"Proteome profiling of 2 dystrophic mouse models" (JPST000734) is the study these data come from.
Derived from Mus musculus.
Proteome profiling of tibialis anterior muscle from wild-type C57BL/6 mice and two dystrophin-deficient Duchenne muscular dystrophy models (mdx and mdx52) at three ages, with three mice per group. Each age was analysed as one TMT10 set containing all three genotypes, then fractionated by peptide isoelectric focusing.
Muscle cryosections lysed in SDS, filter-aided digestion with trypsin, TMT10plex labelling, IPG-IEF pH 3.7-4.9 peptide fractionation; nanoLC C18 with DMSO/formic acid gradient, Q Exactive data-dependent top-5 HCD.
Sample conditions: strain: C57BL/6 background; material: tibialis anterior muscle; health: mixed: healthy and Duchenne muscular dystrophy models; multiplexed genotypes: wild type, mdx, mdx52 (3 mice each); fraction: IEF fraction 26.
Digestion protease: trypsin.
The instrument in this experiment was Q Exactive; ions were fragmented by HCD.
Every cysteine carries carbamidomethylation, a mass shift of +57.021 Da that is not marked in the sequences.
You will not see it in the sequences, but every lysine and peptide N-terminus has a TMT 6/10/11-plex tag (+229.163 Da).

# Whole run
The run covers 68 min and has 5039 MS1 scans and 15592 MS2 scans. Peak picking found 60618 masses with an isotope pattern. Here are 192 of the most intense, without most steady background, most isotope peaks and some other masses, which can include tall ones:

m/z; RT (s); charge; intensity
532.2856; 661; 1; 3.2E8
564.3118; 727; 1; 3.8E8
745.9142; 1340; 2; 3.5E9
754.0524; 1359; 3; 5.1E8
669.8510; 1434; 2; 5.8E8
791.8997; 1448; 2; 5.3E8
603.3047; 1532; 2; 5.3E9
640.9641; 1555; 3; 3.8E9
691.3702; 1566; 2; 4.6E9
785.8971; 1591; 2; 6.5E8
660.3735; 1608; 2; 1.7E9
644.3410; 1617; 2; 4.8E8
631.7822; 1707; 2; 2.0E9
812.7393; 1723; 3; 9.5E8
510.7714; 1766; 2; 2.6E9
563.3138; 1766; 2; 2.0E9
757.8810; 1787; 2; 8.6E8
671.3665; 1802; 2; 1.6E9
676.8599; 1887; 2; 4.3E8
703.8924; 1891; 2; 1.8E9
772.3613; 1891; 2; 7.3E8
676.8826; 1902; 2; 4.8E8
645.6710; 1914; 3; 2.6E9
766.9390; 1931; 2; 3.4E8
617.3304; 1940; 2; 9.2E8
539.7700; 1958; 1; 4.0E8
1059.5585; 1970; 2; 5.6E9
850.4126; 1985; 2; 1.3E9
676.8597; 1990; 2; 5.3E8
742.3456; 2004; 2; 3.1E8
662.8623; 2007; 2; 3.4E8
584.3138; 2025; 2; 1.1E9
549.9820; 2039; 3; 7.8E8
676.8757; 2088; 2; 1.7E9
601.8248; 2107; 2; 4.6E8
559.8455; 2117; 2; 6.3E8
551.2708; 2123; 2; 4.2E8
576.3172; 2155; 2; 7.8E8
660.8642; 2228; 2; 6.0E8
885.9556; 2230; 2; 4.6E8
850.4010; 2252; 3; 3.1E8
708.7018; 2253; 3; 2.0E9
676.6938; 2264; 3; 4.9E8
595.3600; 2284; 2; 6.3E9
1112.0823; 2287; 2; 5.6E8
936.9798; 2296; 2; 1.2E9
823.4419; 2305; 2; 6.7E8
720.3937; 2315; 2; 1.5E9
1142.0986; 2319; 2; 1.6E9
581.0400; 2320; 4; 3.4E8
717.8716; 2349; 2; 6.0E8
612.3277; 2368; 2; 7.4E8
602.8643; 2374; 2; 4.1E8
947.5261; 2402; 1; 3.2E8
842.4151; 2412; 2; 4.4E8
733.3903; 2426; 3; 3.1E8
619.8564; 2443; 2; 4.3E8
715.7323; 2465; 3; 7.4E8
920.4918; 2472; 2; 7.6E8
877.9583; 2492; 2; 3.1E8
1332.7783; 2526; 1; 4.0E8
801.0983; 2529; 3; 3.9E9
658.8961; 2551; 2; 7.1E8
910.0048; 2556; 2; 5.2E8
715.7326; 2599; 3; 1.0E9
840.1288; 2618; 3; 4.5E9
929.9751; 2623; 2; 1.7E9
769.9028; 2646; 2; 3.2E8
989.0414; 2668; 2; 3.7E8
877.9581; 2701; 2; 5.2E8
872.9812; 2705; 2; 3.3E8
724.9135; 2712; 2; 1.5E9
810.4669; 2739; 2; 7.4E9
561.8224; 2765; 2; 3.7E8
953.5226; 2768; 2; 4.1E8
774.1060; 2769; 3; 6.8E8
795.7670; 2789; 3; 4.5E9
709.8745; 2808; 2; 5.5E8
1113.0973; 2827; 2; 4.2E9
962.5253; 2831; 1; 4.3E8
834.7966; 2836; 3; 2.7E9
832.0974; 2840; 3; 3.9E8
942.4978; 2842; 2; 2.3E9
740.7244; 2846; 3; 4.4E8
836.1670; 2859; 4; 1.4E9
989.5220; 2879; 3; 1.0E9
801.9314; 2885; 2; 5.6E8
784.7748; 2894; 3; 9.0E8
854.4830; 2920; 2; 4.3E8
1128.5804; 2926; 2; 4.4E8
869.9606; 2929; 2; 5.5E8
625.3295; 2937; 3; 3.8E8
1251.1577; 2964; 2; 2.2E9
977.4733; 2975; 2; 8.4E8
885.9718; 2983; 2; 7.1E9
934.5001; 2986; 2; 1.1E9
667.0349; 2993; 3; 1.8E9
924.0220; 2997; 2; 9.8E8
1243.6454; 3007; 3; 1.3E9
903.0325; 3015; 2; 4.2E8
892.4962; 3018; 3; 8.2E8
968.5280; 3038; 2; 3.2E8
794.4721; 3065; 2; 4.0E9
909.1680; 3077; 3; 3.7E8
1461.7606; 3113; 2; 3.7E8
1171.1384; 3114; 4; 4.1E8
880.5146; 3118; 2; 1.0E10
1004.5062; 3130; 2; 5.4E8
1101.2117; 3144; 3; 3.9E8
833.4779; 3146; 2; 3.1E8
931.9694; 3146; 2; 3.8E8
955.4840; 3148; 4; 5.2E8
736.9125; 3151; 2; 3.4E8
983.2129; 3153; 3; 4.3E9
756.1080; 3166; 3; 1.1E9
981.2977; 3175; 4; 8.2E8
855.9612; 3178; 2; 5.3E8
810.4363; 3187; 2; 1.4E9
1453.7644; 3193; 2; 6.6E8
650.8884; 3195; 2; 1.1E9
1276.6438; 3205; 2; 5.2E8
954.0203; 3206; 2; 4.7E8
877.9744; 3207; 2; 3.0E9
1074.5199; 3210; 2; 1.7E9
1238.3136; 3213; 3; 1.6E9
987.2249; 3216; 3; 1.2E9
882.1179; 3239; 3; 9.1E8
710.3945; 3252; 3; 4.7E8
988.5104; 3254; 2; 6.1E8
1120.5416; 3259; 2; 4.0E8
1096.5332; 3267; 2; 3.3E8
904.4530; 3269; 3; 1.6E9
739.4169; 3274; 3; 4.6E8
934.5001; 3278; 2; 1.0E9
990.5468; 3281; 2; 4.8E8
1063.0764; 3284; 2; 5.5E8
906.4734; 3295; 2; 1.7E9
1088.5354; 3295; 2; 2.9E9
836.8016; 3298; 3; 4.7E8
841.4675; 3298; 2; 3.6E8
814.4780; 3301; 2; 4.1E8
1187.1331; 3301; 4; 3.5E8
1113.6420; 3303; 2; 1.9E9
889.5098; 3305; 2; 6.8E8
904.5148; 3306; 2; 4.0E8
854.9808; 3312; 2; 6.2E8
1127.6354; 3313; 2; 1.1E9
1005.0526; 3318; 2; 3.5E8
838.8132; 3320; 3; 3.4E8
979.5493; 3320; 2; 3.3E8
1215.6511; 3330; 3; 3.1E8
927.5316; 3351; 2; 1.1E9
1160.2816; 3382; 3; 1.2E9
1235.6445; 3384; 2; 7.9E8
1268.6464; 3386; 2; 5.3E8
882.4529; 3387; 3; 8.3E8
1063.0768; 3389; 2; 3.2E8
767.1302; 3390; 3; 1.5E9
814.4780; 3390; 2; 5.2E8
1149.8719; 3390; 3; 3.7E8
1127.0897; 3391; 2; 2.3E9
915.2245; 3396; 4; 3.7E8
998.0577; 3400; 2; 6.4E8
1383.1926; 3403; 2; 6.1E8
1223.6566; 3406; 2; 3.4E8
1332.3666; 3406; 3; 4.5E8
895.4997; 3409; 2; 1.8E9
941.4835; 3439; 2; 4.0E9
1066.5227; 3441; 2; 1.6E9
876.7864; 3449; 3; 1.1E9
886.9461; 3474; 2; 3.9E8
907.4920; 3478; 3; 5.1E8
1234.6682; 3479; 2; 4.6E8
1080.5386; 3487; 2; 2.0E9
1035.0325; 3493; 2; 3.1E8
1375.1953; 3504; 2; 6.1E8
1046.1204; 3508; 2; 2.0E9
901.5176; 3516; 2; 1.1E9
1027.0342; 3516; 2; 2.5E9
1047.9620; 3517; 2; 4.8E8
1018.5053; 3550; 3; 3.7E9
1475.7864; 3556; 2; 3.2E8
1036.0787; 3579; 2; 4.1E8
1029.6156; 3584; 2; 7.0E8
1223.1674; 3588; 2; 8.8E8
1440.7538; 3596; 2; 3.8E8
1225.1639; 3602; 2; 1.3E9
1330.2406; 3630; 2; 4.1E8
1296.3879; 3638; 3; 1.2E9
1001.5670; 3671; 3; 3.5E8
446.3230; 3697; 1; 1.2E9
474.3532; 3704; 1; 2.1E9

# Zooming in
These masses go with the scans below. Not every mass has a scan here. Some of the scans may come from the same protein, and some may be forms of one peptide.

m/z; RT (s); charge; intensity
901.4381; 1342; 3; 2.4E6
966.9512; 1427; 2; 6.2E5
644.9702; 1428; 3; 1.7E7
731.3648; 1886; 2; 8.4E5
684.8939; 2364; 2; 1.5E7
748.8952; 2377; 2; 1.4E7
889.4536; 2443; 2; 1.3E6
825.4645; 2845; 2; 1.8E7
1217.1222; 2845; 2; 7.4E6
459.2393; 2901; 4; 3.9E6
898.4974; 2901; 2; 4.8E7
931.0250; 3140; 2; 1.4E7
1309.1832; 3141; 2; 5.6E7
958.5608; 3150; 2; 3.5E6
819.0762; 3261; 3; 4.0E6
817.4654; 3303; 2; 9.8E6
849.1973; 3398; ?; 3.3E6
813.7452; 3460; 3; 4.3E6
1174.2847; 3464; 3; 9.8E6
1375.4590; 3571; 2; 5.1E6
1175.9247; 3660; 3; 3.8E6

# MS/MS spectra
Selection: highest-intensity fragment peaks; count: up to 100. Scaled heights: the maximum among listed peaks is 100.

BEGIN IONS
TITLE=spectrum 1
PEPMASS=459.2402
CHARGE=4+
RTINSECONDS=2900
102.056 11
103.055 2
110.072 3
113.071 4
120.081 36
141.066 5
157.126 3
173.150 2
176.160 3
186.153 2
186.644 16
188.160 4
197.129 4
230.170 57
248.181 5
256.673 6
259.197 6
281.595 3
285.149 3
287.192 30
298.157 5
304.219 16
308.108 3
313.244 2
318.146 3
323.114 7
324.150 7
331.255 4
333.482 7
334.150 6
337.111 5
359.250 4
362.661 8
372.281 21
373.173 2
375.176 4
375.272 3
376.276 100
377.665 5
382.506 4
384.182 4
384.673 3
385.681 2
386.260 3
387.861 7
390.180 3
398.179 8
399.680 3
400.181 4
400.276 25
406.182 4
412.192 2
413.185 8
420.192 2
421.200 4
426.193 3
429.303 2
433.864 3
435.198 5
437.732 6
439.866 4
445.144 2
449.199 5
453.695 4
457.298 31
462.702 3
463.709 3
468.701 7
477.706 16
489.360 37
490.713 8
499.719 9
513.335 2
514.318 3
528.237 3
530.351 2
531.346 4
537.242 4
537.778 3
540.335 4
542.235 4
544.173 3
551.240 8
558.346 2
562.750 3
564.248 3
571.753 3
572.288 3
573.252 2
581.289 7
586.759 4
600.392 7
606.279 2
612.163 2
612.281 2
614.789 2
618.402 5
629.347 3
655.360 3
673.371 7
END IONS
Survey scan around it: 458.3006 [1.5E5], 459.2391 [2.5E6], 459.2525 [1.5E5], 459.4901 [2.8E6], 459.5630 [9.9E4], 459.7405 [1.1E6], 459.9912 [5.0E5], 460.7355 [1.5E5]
ID: GIGTDSAEFAELK plus a calcium ion in place of two protons (+37.947 Da), site not determined
P(correct): 90%
Source protein: CAP-Gly domain-containing linker protein 1 (Clip1, Q922J3)
Ion assignments: 102.056 imm. E; 120.081 imm. F; 230.170 cleaved tag; 259.197 a1; 287.192 b1; 359.250 y1-NH3; 372.281 a2; 376.276 y1; 400.276 b2; 429.303 a3; 457.298 b3; 489.360 y2; 530.351 a4; 540.335 b4-H2O; 558.346 b4; 572.288 y8-H2O++; 581.289 y8++; 600.392 y3-H2O; 618.402 y3; 655.360 b5-H2O; 673.371 b5

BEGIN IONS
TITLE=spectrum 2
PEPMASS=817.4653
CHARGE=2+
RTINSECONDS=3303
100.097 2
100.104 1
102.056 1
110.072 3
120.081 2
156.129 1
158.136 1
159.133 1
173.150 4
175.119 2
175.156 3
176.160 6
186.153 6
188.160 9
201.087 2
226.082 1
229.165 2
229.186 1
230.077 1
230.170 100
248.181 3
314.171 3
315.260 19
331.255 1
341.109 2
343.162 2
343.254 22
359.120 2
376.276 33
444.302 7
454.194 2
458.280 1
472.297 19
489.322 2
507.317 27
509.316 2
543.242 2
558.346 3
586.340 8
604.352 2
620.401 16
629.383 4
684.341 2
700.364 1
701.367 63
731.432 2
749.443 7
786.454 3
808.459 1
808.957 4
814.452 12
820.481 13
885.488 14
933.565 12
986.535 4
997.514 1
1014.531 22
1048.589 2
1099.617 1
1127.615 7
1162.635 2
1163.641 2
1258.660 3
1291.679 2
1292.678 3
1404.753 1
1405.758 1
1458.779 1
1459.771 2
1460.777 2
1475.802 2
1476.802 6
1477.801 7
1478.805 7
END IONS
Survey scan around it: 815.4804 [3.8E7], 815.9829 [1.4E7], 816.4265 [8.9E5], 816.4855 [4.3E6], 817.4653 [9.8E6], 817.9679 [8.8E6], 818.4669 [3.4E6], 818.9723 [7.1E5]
ID: LENDIAEIMK
P(correct): 99%
Source protein: CAP-Gly domain-containing linker protein 1 (Clip1, Q922J3)
Ion assignments: 102.056 imm. E; 201.087 int. AE; 230.077 int. ND; 230.170 cleaved tag; 314.171 int. IAE; 315.260 a1; 341.109 int. END-H2O; 343.162 int. NDI; 343.254 b1; 359.120 int. END; 376.276 y1; 444.302 a2; 458.280 y6-H2O++; 472.297 b2; 507.317 y2; 558.346 a3; 586.340 b3; 620.401 y3; 684.341 b4-NH3; 701.367 b4; 731.432 y4-H2O; 749.443 y4; 786.454 a5; 808.459 precursor-H2O++; 808.957 precursor-NH3++; 814.452 b5; 820.481 y5; 885.488 b6; 933.565 y6; 986.535 a7; 997.514 b7-NH3; 1014.531 b7; 1048.589 y7; 1099.617 a8; 1127.615 b8; 1162.635 y8; 1163.641 y8 M+1; 1258.660 b9; 1291.679 y9; 1292.678 y9 M+1

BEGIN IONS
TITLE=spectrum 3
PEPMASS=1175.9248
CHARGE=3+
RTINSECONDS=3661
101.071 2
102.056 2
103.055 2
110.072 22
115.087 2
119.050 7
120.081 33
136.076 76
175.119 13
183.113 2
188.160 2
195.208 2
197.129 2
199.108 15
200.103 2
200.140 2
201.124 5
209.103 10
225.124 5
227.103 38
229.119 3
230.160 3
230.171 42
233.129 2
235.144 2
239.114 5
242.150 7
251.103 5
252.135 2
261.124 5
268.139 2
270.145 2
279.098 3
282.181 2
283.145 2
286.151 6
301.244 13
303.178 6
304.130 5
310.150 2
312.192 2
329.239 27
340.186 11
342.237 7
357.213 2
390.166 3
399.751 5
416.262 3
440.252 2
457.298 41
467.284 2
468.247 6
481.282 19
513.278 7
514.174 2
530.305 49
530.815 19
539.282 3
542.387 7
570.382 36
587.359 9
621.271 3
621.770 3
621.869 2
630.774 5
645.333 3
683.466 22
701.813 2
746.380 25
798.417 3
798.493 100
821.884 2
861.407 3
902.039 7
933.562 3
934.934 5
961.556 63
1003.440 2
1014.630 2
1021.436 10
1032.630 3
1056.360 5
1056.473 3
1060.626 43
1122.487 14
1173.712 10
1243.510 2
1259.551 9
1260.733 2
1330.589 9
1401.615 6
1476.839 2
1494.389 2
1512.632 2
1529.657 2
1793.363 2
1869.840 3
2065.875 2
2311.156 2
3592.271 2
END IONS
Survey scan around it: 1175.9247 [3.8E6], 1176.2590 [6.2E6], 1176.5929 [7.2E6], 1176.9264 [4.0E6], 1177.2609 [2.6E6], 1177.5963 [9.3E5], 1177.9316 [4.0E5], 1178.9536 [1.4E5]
ID: VQLLDYVISSFYPEIQAAHTCDTDNIQR
P(correct): 99%
Source protein: Protein adenylyltransferase SelO, mitochondrial (Selenoo, Q9DBC0)
Ion assignments: 101.071 imm. Q; 102.056 imm. E; 110.072 imm. H; 120.081 imm. F; 136.076 imm. Y; 175.119 y1; 183.113 int. IS-H2O; 199.108 int. PE-CO; 200.103 int. QA; 201.124 int. IS; 209.103 int. AH; 227.103 int. PE; 229.119 int. LD; 230.171 cleaved tag; 233.129 int. YP-CO; 239.114 int. HT; 242.150 int. QL; 251.103 int. DY-CO; 261.124 int. YP; 279.098 int. DY; 286.151 y2-NH3; 301.244 a1; 303.178 y2; 310.150 int. AHT; 329.239 b1; 340.186 int. PEI; 390.166 int. YPE; 416.262 y3; 457.298 b2; 468.247 int. PEIQ; 513.278 y4-NH3; 514.174 int. HTCD; 530.305 y4; 539.282 int. PEIQA; 542.387 a3; 570.382 b3; 621.271 y10-H2O++; 621.770 y10-H2O++ M+1; 645.333 y5; 683.466 b4; 746.380 y6; 798.493 b5; 821.884 y14++; 861.407 y7; 933.562 a6; 934.934 y16++; 961.556 b6; 1021.436 y8; 1032.630 a7; 1060.626 b7; 1122.487 y9; 1173.712 b8; 1259.551 y10; 1260.733 b9; 1330.589 y11; 1401.615 y12; 1476.839 b11-H2O

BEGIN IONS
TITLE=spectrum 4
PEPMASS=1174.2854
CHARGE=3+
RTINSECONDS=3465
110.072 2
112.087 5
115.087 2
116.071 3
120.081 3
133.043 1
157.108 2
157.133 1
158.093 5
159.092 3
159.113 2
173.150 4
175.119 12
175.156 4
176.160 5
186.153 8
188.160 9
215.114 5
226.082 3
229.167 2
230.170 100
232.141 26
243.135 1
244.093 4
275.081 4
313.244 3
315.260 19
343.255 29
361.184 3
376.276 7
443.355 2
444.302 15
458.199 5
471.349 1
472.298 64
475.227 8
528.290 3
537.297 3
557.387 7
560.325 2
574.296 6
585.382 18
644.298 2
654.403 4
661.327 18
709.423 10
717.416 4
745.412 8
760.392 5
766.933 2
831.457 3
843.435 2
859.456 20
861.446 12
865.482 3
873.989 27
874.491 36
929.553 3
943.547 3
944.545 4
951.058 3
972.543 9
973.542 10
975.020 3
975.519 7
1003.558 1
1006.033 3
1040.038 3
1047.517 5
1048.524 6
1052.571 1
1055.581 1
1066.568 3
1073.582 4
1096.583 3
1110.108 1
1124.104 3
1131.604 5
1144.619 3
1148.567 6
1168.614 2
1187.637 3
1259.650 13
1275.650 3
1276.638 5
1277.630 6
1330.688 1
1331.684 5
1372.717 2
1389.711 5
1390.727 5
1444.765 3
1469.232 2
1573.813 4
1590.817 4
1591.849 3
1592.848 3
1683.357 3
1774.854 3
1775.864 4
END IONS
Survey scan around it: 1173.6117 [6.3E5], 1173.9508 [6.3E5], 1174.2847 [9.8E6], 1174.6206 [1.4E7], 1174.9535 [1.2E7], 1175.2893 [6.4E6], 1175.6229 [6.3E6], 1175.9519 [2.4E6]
ID: LEICNLTADALESDKLQTWTVSVNEGR
P(correct): 99%
Source protein: Calpain-3 (Capn3, Q64691)
Ion assignments: 112.087 imm. R-NH3; 133.043 imm. C(cam); 157.108 y1-H2O; 158.093 y1-NH3; 159.092 imm. W; 175.119 y1; 215.114 y2-NH3; 226.082 int. NE-H2O; 230.170 cleaved tag; 232.141 y2; 243.135 int. EI; 244.093 int. NE; 275.081 int. CN; 315.260 a1; 343.255 b1; 361.184 y3; 443.355 int. KL-CO; 444.302 a2; 458.199 y4-NH3; 471.349 int. KL; 472.298 b2; 475.227 y4; 557.387 a3; 560.325 int. SDK; 574.296 y5; 585.382 b3; 644.298 y6-NH3; 661.327 y6; 717.416 a4; 745.412 b4; 760.392 y7; 831.457 a5; 843.435 y8-H2O; 859.456 b5; 861.446 y8; 865.482 y13-NH3++; 873.989 y13++; 874.491 y13++ M+1; 944.545 a6; 972.543 b6; 973.542 b6 M+1; 975.020 y15++; 975.519 y15++ M+1; 1047.517 y9; 1048.524 y9 M+1; 1055.581 b7-H2O; 1066.568 b15++; 1073.582 b7; 1131.604 y18++; 1144.619 b8; 1148.567 y10; 1168.614 precursor-NH3+++; 1259.650 b9; 1276.638 y11; 1330.688 b10; 1372.717 b20-NH3++; 1389.711 y12

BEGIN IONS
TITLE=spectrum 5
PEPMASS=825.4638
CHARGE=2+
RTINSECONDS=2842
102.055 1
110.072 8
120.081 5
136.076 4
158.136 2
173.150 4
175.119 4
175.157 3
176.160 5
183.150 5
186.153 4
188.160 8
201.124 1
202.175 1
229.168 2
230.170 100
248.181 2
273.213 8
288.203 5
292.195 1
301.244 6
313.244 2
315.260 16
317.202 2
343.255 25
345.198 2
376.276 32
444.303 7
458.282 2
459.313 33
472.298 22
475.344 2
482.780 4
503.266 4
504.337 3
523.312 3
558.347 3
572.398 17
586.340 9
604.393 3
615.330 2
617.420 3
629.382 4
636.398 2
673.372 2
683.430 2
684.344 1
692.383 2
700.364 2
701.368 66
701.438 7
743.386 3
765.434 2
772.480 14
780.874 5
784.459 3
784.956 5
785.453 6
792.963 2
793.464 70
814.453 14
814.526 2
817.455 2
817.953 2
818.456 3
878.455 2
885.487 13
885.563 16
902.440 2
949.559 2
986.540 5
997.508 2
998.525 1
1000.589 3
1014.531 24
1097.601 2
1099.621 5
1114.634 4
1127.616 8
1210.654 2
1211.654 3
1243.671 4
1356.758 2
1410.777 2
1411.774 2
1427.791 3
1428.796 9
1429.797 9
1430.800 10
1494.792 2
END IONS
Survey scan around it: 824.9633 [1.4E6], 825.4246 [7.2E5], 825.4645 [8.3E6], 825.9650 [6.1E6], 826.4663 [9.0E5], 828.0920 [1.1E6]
Relative to scan 2, the neutral mass is about 16.00 Da heavier. Recurring here: that scan's b2, b3, b4, b5, b6, b7, b8 and y1. Moved by the same mass: scan 2's y2 to 523.312, y3 to 636.398, y4 to 765.434, y6 to 949.559.
ID: LENDIAEIM[Oxidation]K
P(correct): 99%
Source protein: CAP-Gly domain-containing linker protein 1 (Clip1, Q922J3)
Ion assignments: 102.055 imm. E; 230.170 cleaved tag; 315.260 a1; 343.255 b1; 376.276 y1; 444.303 a2; 459.313 y2-CH4SO; 472.298 b2; 523.312 y2; 558.347 a3; 572.398 y3-CH4SO; 586.340 b3; 636.398 y3; 673.372 a4; 684.344 b4-NH3; 701.368 b4; 701.438 y4-CH4SO; 765.434 y4; 772.480 y5-CH4SO; 793.464 precursor-CH4SO++; 814.453 b5; 885.487 b6; 885.563 y6-CH4SO; 949.559 y6; 986.540 a7; 997.508 b7-NH3; 1000.589 y7-CH4SO; 1014.531 b7; 1099.621 a8; 1114.634 y8-CH4SO; 1127.616 b8; 1210.654 b9-CH4SO; 1211.654 b9-CH4SO M+1; 1243.671 y9-CH4SO

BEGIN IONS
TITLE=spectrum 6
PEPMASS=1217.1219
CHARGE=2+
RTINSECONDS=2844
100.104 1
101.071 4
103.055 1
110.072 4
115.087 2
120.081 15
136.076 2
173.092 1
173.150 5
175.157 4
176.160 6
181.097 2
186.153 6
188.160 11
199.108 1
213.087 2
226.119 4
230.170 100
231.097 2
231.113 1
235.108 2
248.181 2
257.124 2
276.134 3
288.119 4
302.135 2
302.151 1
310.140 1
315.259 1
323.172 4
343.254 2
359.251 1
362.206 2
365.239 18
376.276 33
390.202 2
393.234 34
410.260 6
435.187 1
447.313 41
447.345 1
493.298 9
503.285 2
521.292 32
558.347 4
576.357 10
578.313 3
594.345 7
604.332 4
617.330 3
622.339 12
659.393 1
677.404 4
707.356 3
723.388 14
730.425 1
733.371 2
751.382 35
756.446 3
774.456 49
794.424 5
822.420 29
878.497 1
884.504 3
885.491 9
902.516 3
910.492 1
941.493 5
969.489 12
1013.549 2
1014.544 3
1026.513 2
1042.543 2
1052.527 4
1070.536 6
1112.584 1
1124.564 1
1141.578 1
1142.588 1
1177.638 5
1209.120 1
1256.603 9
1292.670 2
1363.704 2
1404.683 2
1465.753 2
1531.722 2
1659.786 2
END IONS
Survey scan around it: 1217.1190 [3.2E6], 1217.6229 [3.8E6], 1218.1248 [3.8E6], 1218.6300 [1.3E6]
ID: YQTEAFTADFQQPTEAK
P(correct): 99%
Source protein: Serine (or cysteine) peptidase inhibitor, clade A, member 3K (Serpina3k, A0A0R4J0I1)
Ion assignments: 101.071 imm. Q; 120.081 imm. F; 136.076 imm. Y; 173.092 int. TA; 181.097 int. PT-H2O; 199.108 int. PT; 213.087 int. TE-H2O; 226.119 int. QP; 230.170 cleaved tag; 231.097 int. TE; 257.124 int. QQ; 276.134 int. FQ; 288.119 int. TAD; 302.135 int. TEA; 359.251 y1-NH3; 365.239 a1; 376.276 y1; 393.234 b1; 435.187 int. FTAD; 447.313 y2; 493.298 a2; 503.285 b2-H2O; 521.292 b2; 558.347 y3-H2O; 576.357 y3; 594.345 a3; 604.332 b3-H2O; 622.339 b3; 659.393 y4-H2O; 677.404 y4; 723.388 a4; 733.371 b4-H2O; 751.382 b4; 756.446 y5-H2O; 774.456 y5; 794.424 a5; 822.420 b5; 884.504 y6-H2O; 885.491 y6-NH3; 902.516 y6; 941.493 a6; 969.489 b6; 1013.549 y7-NH3; 1042.543 a7; 1052.527 b7-H2O; 1070.536 b7; 1141.578 b8; 1142.588 b8 M+1; 1177.638 y8; 1256.603 b9; 1292.670 y9; 1363.704 y10; 1531.722 b11; 1659.786 b12

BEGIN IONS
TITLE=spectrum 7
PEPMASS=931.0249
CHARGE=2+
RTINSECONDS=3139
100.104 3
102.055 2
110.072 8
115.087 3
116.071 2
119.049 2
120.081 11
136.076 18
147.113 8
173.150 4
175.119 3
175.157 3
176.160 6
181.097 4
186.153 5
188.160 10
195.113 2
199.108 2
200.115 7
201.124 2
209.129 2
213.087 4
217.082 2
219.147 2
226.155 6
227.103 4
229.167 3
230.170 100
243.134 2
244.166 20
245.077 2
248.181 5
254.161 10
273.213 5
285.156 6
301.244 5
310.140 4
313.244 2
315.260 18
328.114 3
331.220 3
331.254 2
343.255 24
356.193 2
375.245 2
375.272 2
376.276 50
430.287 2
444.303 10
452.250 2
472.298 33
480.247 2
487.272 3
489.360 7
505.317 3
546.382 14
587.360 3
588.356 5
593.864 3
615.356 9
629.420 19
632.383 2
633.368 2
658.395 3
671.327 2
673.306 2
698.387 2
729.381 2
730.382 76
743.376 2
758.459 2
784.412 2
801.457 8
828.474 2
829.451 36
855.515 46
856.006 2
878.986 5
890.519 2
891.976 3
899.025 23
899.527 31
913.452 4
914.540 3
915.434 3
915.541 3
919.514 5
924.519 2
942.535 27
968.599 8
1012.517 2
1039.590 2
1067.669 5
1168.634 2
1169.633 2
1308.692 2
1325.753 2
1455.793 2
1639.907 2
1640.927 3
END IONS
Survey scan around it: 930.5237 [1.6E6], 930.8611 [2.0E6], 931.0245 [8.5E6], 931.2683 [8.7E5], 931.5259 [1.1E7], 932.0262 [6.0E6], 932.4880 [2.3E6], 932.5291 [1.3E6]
ID: LEE[Methyl]DVLPEM[Oxidation]GIK
P(correct): 90%
Source protein: Serine (or cysteine) peptidase inhibitor, clade A, member 3K (Serpina3k, A0A0R4J0I1)
Ion assignments: 102.055 imm. E; 230.170 cleaved tag; 315.260 a1; 343.255 b1; 376.276 y1; 444.303 a2; 472.298 b2; 489.360 y2; 546.382 y3; 587.360 a3; 615.356 b3; 629.420 y4-CH4SO; 730.382 b4; 758.459 y5-CH4SO; 801.457 a5; 829.451 b5; 855.515 y6-CH4SO; 899.025 precursor-CH4SO++; 899.527 precursor-CH4SO++ M+1; 914.540 a6; 919.514 y6; 924.519 b6-H2O; 942.535 b6; 968.599 y7-CH4SO; 1039.590 b7; 1067.669 y8-CH4SO; 1168.634 b8; 1169.633 b8 M+1; 1308.692 b10-CH4SO; 1325.753 y10-CH4SO

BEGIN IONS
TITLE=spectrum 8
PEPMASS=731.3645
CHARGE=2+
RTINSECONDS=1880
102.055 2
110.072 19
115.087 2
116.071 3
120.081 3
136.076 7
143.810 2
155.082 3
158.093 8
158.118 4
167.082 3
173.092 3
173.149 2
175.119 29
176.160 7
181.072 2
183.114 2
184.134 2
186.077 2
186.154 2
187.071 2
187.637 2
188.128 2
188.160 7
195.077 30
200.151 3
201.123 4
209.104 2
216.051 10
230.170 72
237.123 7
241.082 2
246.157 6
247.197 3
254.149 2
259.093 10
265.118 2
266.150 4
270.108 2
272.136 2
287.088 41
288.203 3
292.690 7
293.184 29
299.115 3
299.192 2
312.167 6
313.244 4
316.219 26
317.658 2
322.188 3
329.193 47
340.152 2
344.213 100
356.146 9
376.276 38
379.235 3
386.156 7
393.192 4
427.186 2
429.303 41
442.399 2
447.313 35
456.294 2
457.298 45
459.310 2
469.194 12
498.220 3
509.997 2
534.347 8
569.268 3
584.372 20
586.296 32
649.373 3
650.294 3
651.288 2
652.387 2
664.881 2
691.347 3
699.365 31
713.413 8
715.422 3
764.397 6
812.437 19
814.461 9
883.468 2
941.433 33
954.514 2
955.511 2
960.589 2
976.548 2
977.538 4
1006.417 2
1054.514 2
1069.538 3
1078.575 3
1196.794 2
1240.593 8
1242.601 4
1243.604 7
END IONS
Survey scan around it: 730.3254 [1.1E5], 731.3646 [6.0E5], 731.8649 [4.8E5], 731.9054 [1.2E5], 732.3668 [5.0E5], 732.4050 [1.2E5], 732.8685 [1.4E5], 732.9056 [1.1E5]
ID: NIPE[Methyl]DAADM[Oxidation]AR
P(correct): 70%
Close rivals: NIPED[Methyl]AADM[Oxidation]AR (confidence 15%)
Source protein: Bifunctional purine biosynthesis protein ATIC (Atic, Q9CWJ9)
Ion assignments for the first candidate: 158.093 y1-NH3; 175.119 y1; 230.170 cleaved tag; 246.157 y2; 316.219 a1; 329.193 y3-CH4SO; 344.213 b1; 356.146 int. PE[Methyl]D; 393.192 y3; 427.186 int. PE[Methyl]DA; 429.303 a2; 457.298 b2; 498.220 int. PE[Methyl]DAA; 586.296 y6-CH4SO; 650.294 y6; 699.365 precursor-CH4SO++; 812.437 b5; 883.468 b6; 941.433 y9-CH4SO; 954.514 b7; 1054.514 y10-CH4SO; 1069.538 b8

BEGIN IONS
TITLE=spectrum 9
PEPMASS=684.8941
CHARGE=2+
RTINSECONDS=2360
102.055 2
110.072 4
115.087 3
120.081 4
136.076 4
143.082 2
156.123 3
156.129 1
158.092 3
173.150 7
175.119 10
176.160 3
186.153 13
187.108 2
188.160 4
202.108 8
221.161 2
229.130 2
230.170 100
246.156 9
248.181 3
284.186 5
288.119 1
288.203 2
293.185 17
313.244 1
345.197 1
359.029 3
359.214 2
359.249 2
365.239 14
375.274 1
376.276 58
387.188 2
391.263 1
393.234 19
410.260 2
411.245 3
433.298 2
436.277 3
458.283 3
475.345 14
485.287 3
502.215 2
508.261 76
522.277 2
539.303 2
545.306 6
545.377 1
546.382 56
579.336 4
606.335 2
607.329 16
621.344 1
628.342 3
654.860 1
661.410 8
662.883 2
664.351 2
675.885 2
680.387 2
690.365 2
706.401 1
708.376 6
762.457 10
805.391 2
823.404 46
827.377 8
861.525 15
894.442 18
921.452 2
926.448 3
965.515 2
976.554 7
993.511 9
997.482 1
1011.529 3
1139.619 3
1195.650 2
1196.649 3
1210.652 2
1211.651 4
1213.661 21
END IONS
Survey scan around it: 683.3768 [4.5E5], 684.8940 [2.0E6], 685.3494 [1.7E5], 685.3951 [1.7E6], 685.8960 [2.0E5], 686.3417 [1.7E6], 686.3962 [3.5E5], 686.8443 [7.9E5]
ID: YDVTDAVK
P(correct): 99%
Source protein: Collagen alpha-5(VI) chain (Col6a5, A6H584)
Ion assignments: 136.076 imm. Y; 230.170 cleaved tag; 288.119 int. TDA; 359.249 y1-NH3; 365.239 a1; 376.276 y1; 387.188 int. VTDA; 393.234 b1; 475.345 y2; 508.261 b2; 546.382 y3; 579.336 a3; 607.329 b3; 661.410 y4; 675.885 precursor-H2O++; 680.387 a4; 690.365 b4-H2O; 708.376 b4; 762.457 y5; 805.391 b5-H2O; 823.404 b5; 861.525 y6; 894.442 b6; 965.515 a7; 976.554 y7; 993.511 b7

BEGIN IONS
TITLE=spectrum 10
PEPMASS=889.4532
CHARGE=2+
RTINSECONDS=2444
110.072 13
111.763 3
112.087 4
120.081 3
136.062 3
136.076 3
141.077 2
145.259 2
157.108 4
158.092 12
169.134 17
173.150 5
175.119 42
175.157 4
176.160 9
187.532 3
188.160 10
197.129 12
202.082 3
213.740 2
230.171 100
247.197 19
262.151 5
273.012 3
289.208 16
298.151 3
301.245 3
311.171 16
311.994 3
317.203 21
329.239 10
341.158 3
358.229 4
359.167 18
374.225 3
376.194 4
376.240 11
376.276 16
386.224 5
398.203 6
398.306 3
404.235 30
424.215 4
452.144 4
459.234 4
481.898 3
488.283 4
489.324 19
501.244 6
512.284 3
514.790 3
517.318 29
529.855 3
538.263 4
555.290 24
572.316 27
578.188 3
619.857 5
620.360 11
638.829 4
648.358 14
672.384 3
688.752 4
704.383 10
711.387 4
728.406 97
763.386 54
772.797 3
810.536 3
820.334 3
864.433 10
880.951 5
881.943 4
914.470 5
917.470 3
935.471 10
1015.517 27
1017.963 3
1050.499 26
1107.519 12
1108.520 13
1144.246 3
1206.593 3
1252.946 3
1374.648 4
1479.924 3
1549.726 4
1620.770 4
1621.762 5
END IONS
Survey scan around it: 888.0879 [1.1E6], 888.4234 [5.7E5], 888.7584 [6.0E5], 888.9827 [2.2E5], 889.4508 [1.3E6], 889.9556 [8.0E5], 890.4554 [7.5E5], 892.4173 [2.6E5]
ID: SSLMDTADGVPVNSR
P(correct): 99%
Source protein: Disco-interacting protein 2 homolog B (Dip2b, Q3UH60)
Ion assignments: 112.087 imm. R-NH3; 157.108 y1-H2O; 158.092 y1-NH3; 169.134 int. VP-CO; 175.119 y1; 197.129 int. VP; 202.082 int. NS; 230.171 cleaved tag; 262.151 y2; 289.208 a1; 311.171 int. PVN; 317.203 b1; 359.167 y3-NH3; 376.194 y3; 376.240 a2; 386.224 b2-H2O; 398.203 int. PVNS; 404.235 b2; 489.324 a3; 517.318 b3; 555.290 y5-NH3; 572.316 y5; 620.360 a4; 648.358 b4; 728.406 y7; 763.386 b5; 864.433 b6; 914.470 y9; 935.471 b7; 1015.517 y10; 1050.499 b8; 1107.519 b9; 1108.520 b9 M+1; 1206.593 b10

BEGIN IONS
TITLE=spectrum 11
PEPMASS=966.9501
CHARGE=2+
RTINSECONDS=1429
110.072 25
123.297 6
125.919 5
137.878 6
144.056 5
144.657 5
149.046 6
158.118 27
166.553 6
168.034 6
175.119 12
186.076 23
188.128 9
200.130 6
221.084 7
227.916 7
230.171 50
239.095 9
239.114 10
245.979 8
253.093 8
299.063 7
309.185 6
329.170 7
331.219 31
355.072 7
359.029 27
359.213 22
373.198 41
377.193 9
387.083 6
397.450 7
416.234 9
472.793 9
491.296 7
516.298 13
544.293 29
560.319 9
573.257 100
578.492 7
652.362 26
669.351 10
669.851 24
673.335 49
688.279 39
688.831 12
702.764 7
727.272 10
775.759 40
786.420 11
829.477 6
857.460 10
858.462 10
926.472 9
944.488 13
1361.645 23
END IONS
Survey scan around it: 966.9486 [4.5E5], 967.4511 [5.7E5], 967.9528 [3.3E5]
ID: EGQELASVSDDHTCR
P(correct): 99%
Source protein: Nucleoporin Nup37 (Nup37, Q9CWU9)
Ion assignments: 110.072 imm. H; 175.119 y1; 230.171 cleaved tag; 239.114 int. HT; 253.093 int. DH; 331.219 a1; 359.213 b1; 416.234 b2; 516.298 a3; 544.293 b3; 573.257 y4; 673.335 b4; 688.279 y5; 786.420 b5; 857.460 b6; 858.462 b6 M+1; 926.472 b7-H2O; 944.488 b7

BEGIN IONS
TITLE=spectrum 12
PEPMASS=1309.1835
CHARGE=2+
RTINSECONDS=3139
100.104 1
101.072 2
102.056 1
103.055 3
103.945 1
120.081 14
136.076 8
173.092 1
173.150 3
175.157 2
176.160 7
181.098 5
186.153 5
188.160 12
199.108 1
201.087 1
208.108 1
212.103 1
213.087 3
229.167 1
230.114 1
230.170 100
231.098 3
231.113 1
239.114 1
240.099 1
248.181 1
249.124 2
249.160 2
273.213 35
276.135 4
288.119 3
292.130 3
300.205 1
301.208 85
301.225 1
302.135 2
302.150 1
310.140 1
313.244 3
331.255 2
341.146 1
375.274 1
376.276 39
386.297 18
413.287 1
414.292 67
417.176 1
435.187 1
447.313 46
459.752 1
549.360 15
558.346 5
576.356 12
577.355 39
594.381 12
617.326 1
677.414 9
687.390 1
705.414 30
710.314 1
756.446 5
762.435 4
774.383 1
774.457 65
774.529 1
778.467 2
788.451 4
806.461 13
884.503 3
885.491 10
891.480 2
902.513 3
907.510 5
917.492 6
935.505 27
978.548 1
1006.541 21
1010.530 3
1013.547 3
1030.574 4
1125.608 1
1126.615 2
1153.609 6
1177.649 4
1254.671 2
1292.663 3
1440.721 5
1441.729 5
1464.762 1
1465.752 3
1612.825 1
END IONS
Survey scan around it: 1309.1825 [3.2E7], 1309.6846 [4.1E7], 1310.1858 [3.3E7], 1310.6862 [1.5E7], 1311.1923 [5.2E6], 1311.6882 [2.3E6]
Relative to scan 6, this peptide measures about 184.12 Da heavier. Recurring here: that scan's y1, y2, y3, y5, y6, y8 and y9. Shifted by that mass: that scan's b1 to 577.355 (b3 here), b2 to 705.414 (b4 here), b3 to 806.461 (b5 here), b4 to 935.505 (b6 here), b5 to 1006.541 (b7 here).
ID: ALYQTEAFTADFQQPTEAK
P(correct): 99%
Source protein: Serine (or cysteine) peptidase inhibitor, clade A, member 3K (Serpina3k, A0A0R4J0I1)
Ion assignments: 101.072 imm. Q; 102.056 imm. E; 120.081 imm. F; 136.076 imm. Y; 173.092 int. TA; 181.098 int. PT-H2O; 199.108 int. PT; 201.087 int. EA; 212.103 int. QT-H2O; 213.087 int. TE-H2O; 230.114 int. QT; 230.170 cleaved tag; 231.098 int. TE; 231.113 int. FT-H2O; 249.124 int. FT; 273.213 a1; 276.135 int. FQ; 288.119 int. TAD; 292.130 int. YQ; 301.208 b1; 302.135 int. TEA; 376.276 y1; 386.297 a2; 414.292 b2; 435.187 int. FTAD; 447.313 y2; 549.360 a3; 558.346 y3-H2O; 576.356 y3; 577.355 b3; 705.414 b4; 756.446 y5-H2O; 774.457 y5; 778.467 a5; 788.451 b5-H2O; 806.461 b5; 884.503 y6-H2O; 885.491 y6-NH3; 902.513 y6; 907.510 a6; 917.492 b6-H2O; 935.505 b6; 978.548 a7; 1006.541 b7; 1013.547 y7-NH3; 1030.574 y7; 1125.608 a8; 1153.609 b8; 1177.649 y8; 1292.663 y9; 1440.721 b11; 1441.729 b11 M+1; 1464.762 y11

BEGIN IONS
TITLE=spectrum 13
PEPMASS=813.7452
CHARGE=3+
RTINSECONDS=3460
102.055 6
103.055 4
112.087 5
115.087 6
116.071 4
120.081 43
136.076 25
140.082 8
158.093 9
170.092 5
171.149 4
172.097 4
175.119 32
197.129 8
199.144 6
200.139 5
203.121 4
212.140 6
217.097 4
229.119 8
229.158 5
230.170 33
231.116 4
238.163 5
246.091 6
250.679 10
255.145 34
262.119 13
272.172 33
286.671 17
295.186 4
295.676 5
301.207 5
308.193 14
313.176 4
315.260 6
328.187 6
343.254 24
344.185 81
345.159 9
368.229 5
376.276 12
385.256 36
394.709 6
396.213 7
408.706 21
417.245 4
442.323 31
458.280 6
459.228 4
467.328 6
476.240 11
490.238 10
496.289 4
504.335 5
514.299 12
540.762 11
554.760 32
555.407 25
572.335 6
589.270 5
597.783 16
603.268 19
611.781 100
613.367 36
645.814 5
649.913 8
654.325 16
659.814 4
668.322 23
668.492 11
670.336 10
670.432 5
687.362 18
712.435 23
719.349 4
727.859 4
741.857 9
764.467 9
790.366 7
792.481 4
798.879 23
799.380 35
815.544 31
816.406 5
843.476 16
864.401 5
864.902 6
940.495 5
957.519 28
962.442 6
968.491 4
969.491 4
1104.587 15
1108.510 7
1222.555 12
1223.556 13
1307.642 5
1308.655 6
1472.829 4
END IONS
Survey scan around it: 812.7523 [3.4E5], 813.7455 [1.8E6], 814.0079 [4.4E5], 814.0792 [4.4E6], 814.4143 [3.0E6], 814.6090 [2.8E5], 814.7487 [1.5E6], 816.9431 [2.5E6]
ID: ARN[Deamidated]DEYENLFNMVVEIPR
P(correct): 99%
Source protein: Inorganic pyrophosphatase 2, mitochondrial (Ppa2, Q91VM9)
Ion assignments: 102.055 imm. E; 112.087 imm. R-NH3; 120.081 imm. F; 136.076 imm. Y; 158.093 y1-NH3; 171.149 int. VV-CO; 175.119 y1; 199.144 int. VV; 203.121 int. MV-CO; 229.119 int. VE; 229.158 b2++; 230.170 cleaved tag; 231.116 int. MV; 246.091 int. NM; 255.145 y2-NH3; 262.119 int. FN; 272.172 y2; 286.671 b3++; 301.207 b1; 328.187 int. VVE; 344.185 b4++; 345.159 int. NMV; 368.229 y3-NH3; 385.256 y3; 408.706 b5++; 459.228 int. MVVE; 490.238 b6++; 496.289 y4-H2O; 514.299 y4; 554.760 b7++; 572.335 b3; 603.268 b8-NH3++; 611.781 b8++; 613.367 y5; 659.814 b9-NH3++; 668.322 b9++; 670.336 b4-NH3; 687.362 b4; 712.435 y6; 741.857 b10++; 790.366 b11-NH3++; 798.879 b11++; 799.380 b5-NH3; 816.406 b5; 843.476 y7; 864.401 b12++; 864.902 b12++ M+1; 940.495 y8-NH3; 957.519 y8; 962.442 b6-NH3; 1104.587 y9; 1108.510 b7; 1222.555 b8; 1223.556 b8 M+1

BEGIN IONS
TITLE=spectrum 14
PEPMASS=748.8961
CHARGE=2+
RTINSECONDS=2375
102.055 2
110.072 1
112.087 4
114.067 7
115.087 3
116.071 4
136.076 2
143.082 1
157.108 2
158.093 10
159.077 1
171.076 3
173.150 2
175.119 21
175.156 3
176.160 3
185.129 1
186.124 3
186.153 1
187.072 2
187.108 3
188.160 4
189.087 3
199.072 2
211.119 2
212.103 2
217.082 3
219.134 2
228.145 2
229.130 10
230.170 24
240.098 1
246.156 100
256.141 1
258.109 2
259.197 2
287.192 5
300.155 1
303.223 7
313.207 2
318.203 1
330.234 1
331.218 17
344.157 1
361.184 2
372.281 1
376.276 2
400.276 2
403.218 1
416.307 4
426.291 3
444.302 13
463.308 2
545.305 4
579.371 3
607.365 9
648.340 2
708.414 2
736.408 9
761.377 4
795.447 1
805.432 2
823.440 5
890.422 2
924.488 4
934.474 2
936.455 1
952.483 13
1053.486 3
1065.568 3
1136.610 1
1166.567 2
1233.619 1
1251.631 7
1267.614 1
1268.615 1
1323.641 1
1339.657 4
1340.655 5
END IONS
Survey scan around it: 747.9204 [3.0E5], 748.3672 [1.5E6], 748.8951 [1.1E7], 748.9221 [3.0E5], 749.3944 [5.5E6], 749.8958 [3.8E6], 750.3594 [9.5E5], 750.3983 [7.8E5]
ID: TLYESELADAR
P(correct): 99%
Source protein: Lamin-B2 (Lmnb2, P21619)
Ion assignments: 102.055 imm. E; 112.087 imm. R-NH3; 136.076 imm. Y; 157.108 y1-H2O; 158.093 y1-NH3; 159.077 int. AD-CO; 175.119 y1; 185.129 int. LA; 187.072 int. AD; 189.087 int. ES-CO; 199.072 int. ES-H2O; 217.082 int. ES; 228.145 y2-H2O; 229.130 y2-NH3; 230.170 cleaved tag; 246.156 y2; 258.109 int. ADA; 300.155 int. LAD; 303.223 a1; 331.218 b1; 344.157 y3-NH3; 361.184 y3; 416.307 a2; 426.291 b2-H2O; 444.302 b2; 545.305 y5; 579.371 a3; 607.365 b3; 708.414 a4; 736.408 b4; 761.377 y7; 795.447 a5; 805.432 b5-H2O; 823.440 b5; 890.422 y8; 924.488 a6; 934.474 b6-H2O; 952.483 b6; 1053.486 y9; 1065.568 b7; 1136.610 b8; 1166.567 y10; 1233.619 b9-H2O; 1251.631 b9

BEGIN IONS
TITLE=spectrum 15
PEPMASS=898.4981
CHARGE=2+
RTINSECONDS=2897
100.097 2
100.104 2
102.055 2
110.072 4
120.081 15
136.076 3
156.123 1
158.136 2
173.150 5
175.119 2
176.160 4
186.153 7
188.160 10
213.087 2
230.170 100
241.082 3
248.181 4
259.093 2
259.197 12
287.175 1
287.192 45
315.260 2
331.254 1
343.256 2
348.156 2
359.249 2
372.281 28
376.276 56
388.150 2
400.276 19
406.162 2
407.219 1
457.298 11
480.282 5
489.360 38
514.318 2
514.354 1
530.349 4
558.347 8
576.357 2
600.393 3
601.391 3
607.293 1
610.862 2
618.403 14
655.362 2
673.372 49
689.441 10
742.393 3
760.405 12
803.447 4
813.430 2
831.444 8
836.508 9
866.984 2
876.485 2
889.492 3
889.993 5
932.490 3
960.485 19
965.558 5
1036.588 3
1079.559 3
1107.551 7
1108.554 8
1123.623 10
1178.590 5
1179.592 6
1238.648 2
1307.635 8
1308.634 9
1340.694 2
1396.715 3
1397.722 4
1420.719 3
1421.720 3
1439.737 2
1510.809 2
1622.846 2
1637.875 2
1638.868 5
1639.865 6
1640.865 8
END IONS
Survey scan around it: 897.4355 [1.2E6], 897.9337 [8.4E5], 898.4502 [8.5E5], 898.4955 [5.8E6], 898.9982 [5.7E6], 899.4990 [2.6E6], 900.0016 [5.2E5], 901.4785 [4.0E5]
Relative to scan 1, the neutral mass is about 37.95 Da lighter. Recurring here: scan 1's b1, b2, b3, b4, b5, y1, y2 and y3.
ID: GIGTDSAEFAELK
P(correct): 99%
Source protein: CAP-Gly domain-containing linker protein 1 (Clip1, Q922J3)
Ion assignments: 102.055 imm. E; 120.081 imm. F; 230.170 cleaved tag; 259.197 a1; 287.192 b1; 348.156 int. AEF; 359.249 y1-NH3; 372.281 a2; 376.276 y1; 400.276 b2; 457.298 b3; 489.360 y2; 530.349 a4; 558.347 b4; 600.393 y3-H2O; 618.403 y3; 655.362 b5-H2O; 673.372 b5; 689.441 y4; 742.393 b6-H2O; 760.405 b6; 803.447 a7; 813.430 b7-H2O; 831.444 b7; 836.508 y5; 889.492 precursor-H2O++; 889.993 precursor-H2O++ M+1; 932.490 a8; 960.485 b8; 965.558 y6; 1036.588 y7; 1079.559 a9; 1107.551 b9; 1108.554 b9 M+1; 1123.623 y8; 1178.590 b10; 1179.592 b10 M+1; 1238.648 y9; 1307.635 b11; 1308.634 b11 M+1; 1396.715 y11; 1397.722 y11 M+1; 1420.719 b12; 1421.720 b12 M+1

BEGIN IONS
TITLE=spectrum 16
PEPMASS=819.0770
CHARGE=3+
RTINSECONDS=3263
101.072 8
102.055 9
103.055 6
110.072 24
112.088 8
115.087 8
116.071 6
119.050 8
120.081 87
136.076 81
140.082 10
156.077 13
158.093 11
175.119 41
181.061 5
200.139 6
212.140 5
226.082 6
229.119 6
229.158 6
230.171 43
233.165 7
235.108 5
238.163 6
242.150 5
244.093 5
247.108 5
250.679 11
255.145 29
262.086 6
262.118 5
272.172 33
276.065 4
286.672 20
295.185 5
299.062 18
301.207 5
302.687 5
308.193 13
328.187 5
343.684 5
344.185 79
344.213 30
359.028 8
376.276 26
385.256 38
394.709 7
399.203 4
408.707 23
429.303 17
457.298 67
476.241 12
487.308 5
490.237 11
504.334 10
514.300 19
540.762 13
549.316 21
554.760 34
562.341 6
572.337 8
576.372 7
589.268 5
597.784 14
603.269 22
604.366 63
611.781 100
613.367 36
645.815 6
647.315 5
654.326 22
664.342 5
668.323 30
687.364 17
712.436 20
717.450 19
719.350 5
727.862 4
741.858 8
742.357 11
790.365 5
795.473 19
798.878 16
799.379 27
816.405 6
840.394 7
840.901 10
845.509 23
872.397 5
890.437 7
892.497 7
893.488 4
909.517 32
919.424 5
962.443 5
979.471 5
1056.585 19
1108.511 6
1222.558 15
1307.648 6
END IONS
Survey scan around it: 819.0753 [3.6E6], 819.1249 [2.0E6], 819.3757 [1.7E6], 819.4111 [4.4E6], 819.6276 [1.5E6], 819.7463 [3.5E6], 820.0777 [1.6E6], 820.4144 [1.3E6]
Relative to scan 13, this peptide measures about 16.00 Da heavier. Shared peaks include scan 13's b10++, b11++, y1, y2, y3, y4, y5 and y6. Moved by the same mass, divided by the ion's charge: scan 13's b12++ to 872.397.
ID: ARN[Deamidated]DEYENLFNM[Oxidation]VVEIPR
P(correct): 99%
Source protein: Inorganic pyrophosphatase 2, mitochondrial (Ppa2, Q91VM9)
Ion assignments: 102.055 imm. E; 112.088 imm. R-NH3; 120.081 imm. F; 136.076 imm. Y; 158.093 y1-NH3; 175.119 y1; 226.082 int. EN-H2O; 229.119 int. VE; 229.158 b2++; 230.171 cleaved tag; 244.093 int. EN; 255.145 y2-NH3; 262.086 int. NM[Oxidation]; 262.118 int. FN; 272.172 y2; 286.672 b3++; 301.207 b1; 328.187 int. VVE; 344.185 b4++; 385.256 y3; 408.707 b5++; 490.237 b6++; 514.300 y4; 554.760 b7++; 572.337 b3; 603.269 b8-NH3++; 611.781 b8++; 613.367 y5; 668.323 b9++; 687.364 b4; 712.436 y6; 741.858 b10++; 742.357 b10++ M+1; 790.365 b11-NH3++; 795.473 y7-CH4SO; 798.878 b11++; 799.379 b5-NH3; 816.405 b5; 872.397 b12++; 909.517 y8-CH4SO; 962.443 b6-NH3; 979.471 b6; 1056.585 y9-CH4SO; 1108.511 b7; 1222.558 b8

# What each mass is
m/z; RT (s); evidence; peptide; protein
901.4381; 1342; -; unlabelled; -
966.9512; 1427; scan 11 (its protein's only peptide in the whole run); EGQELASVSDDHTCR; Nup37 (rests on one peptide)
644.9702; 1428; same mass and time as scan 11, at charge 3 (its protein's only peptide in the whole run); EGQELASVSDDHTCR; Nup37 (rests on one peptide)
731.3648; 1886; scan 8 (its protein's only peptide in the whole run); NIPE[Methyl]DAADM[Oxidation]AR (site uncertain); Atic (rests on one peptide)
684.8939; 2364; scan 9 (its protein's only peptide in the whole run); YDVTDAVK; Col6a5 (rests on one peptide)
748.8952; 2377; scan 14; TLYESELADAR; Lmnb2
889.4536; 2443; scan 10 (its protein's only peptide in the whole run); SSLMDTADGVPVNSR; Dip2b (rests on one peptide)
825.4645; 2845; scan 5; LENDIAEIM[Oxidation]K; Clip1
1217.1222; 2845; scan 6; YQTEAFTADFQQPTEAK; Serpina3k
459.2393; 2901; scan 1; GIGTDSAEFAELK, carrying a calcium ion in place of two protons (+37.947 Da) at an undetermined site; Clip1
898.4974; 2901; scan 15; GIGTDSAEFAELK; Clip1
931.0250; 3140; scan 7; LEE[Methyl]DVLPEM[Oxidation]GIK; Serpina3k
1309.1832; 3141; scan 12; ALYQTEAFTADFQQPTEAK; Serpina3k
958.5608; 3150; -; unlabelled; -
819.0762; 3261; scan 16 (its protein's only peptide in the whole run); ARN[Deamidated]DEYENLFNM[Oxidation]VVEIPR; Ppa2 (rests on one peptide)
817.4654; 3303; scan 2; LENDIAEIMK; Clip1
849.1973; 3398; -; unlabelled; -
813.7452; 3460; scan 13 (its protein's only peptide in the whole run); ARN[Deamidated]DEYENLFNMVVEIPR; Ppa2 (rests on one peptide)
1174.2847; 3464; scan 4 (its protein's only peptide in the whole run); LEICNLTADALESDKLQTWTVSVNEGR; Capn3 (rests on one peptide)
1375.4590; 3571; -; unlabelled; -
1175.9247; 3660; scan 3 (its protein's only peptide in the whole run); VQLLDYVISSFYPEIQAAHTCDTDNIQR; Selenoo (rests on one peptide)

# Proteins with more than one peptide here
- Scans 1, 2, 5 and 15: 2 peptides of CAP-Gly domain-containing linker protein 1 (Clip1, Q922J3). These scans cover residues 601-613 and 879-888 of its 1391 residues.
- Scans 6, 7 and 12: 3 peptides of Serine (or cysteine) peptidase inhibitor, clade A, member 3K (Serpina3k, A0A0R4J0I1). These scans cover residues 158-176 and 323-334 of its 418 residues.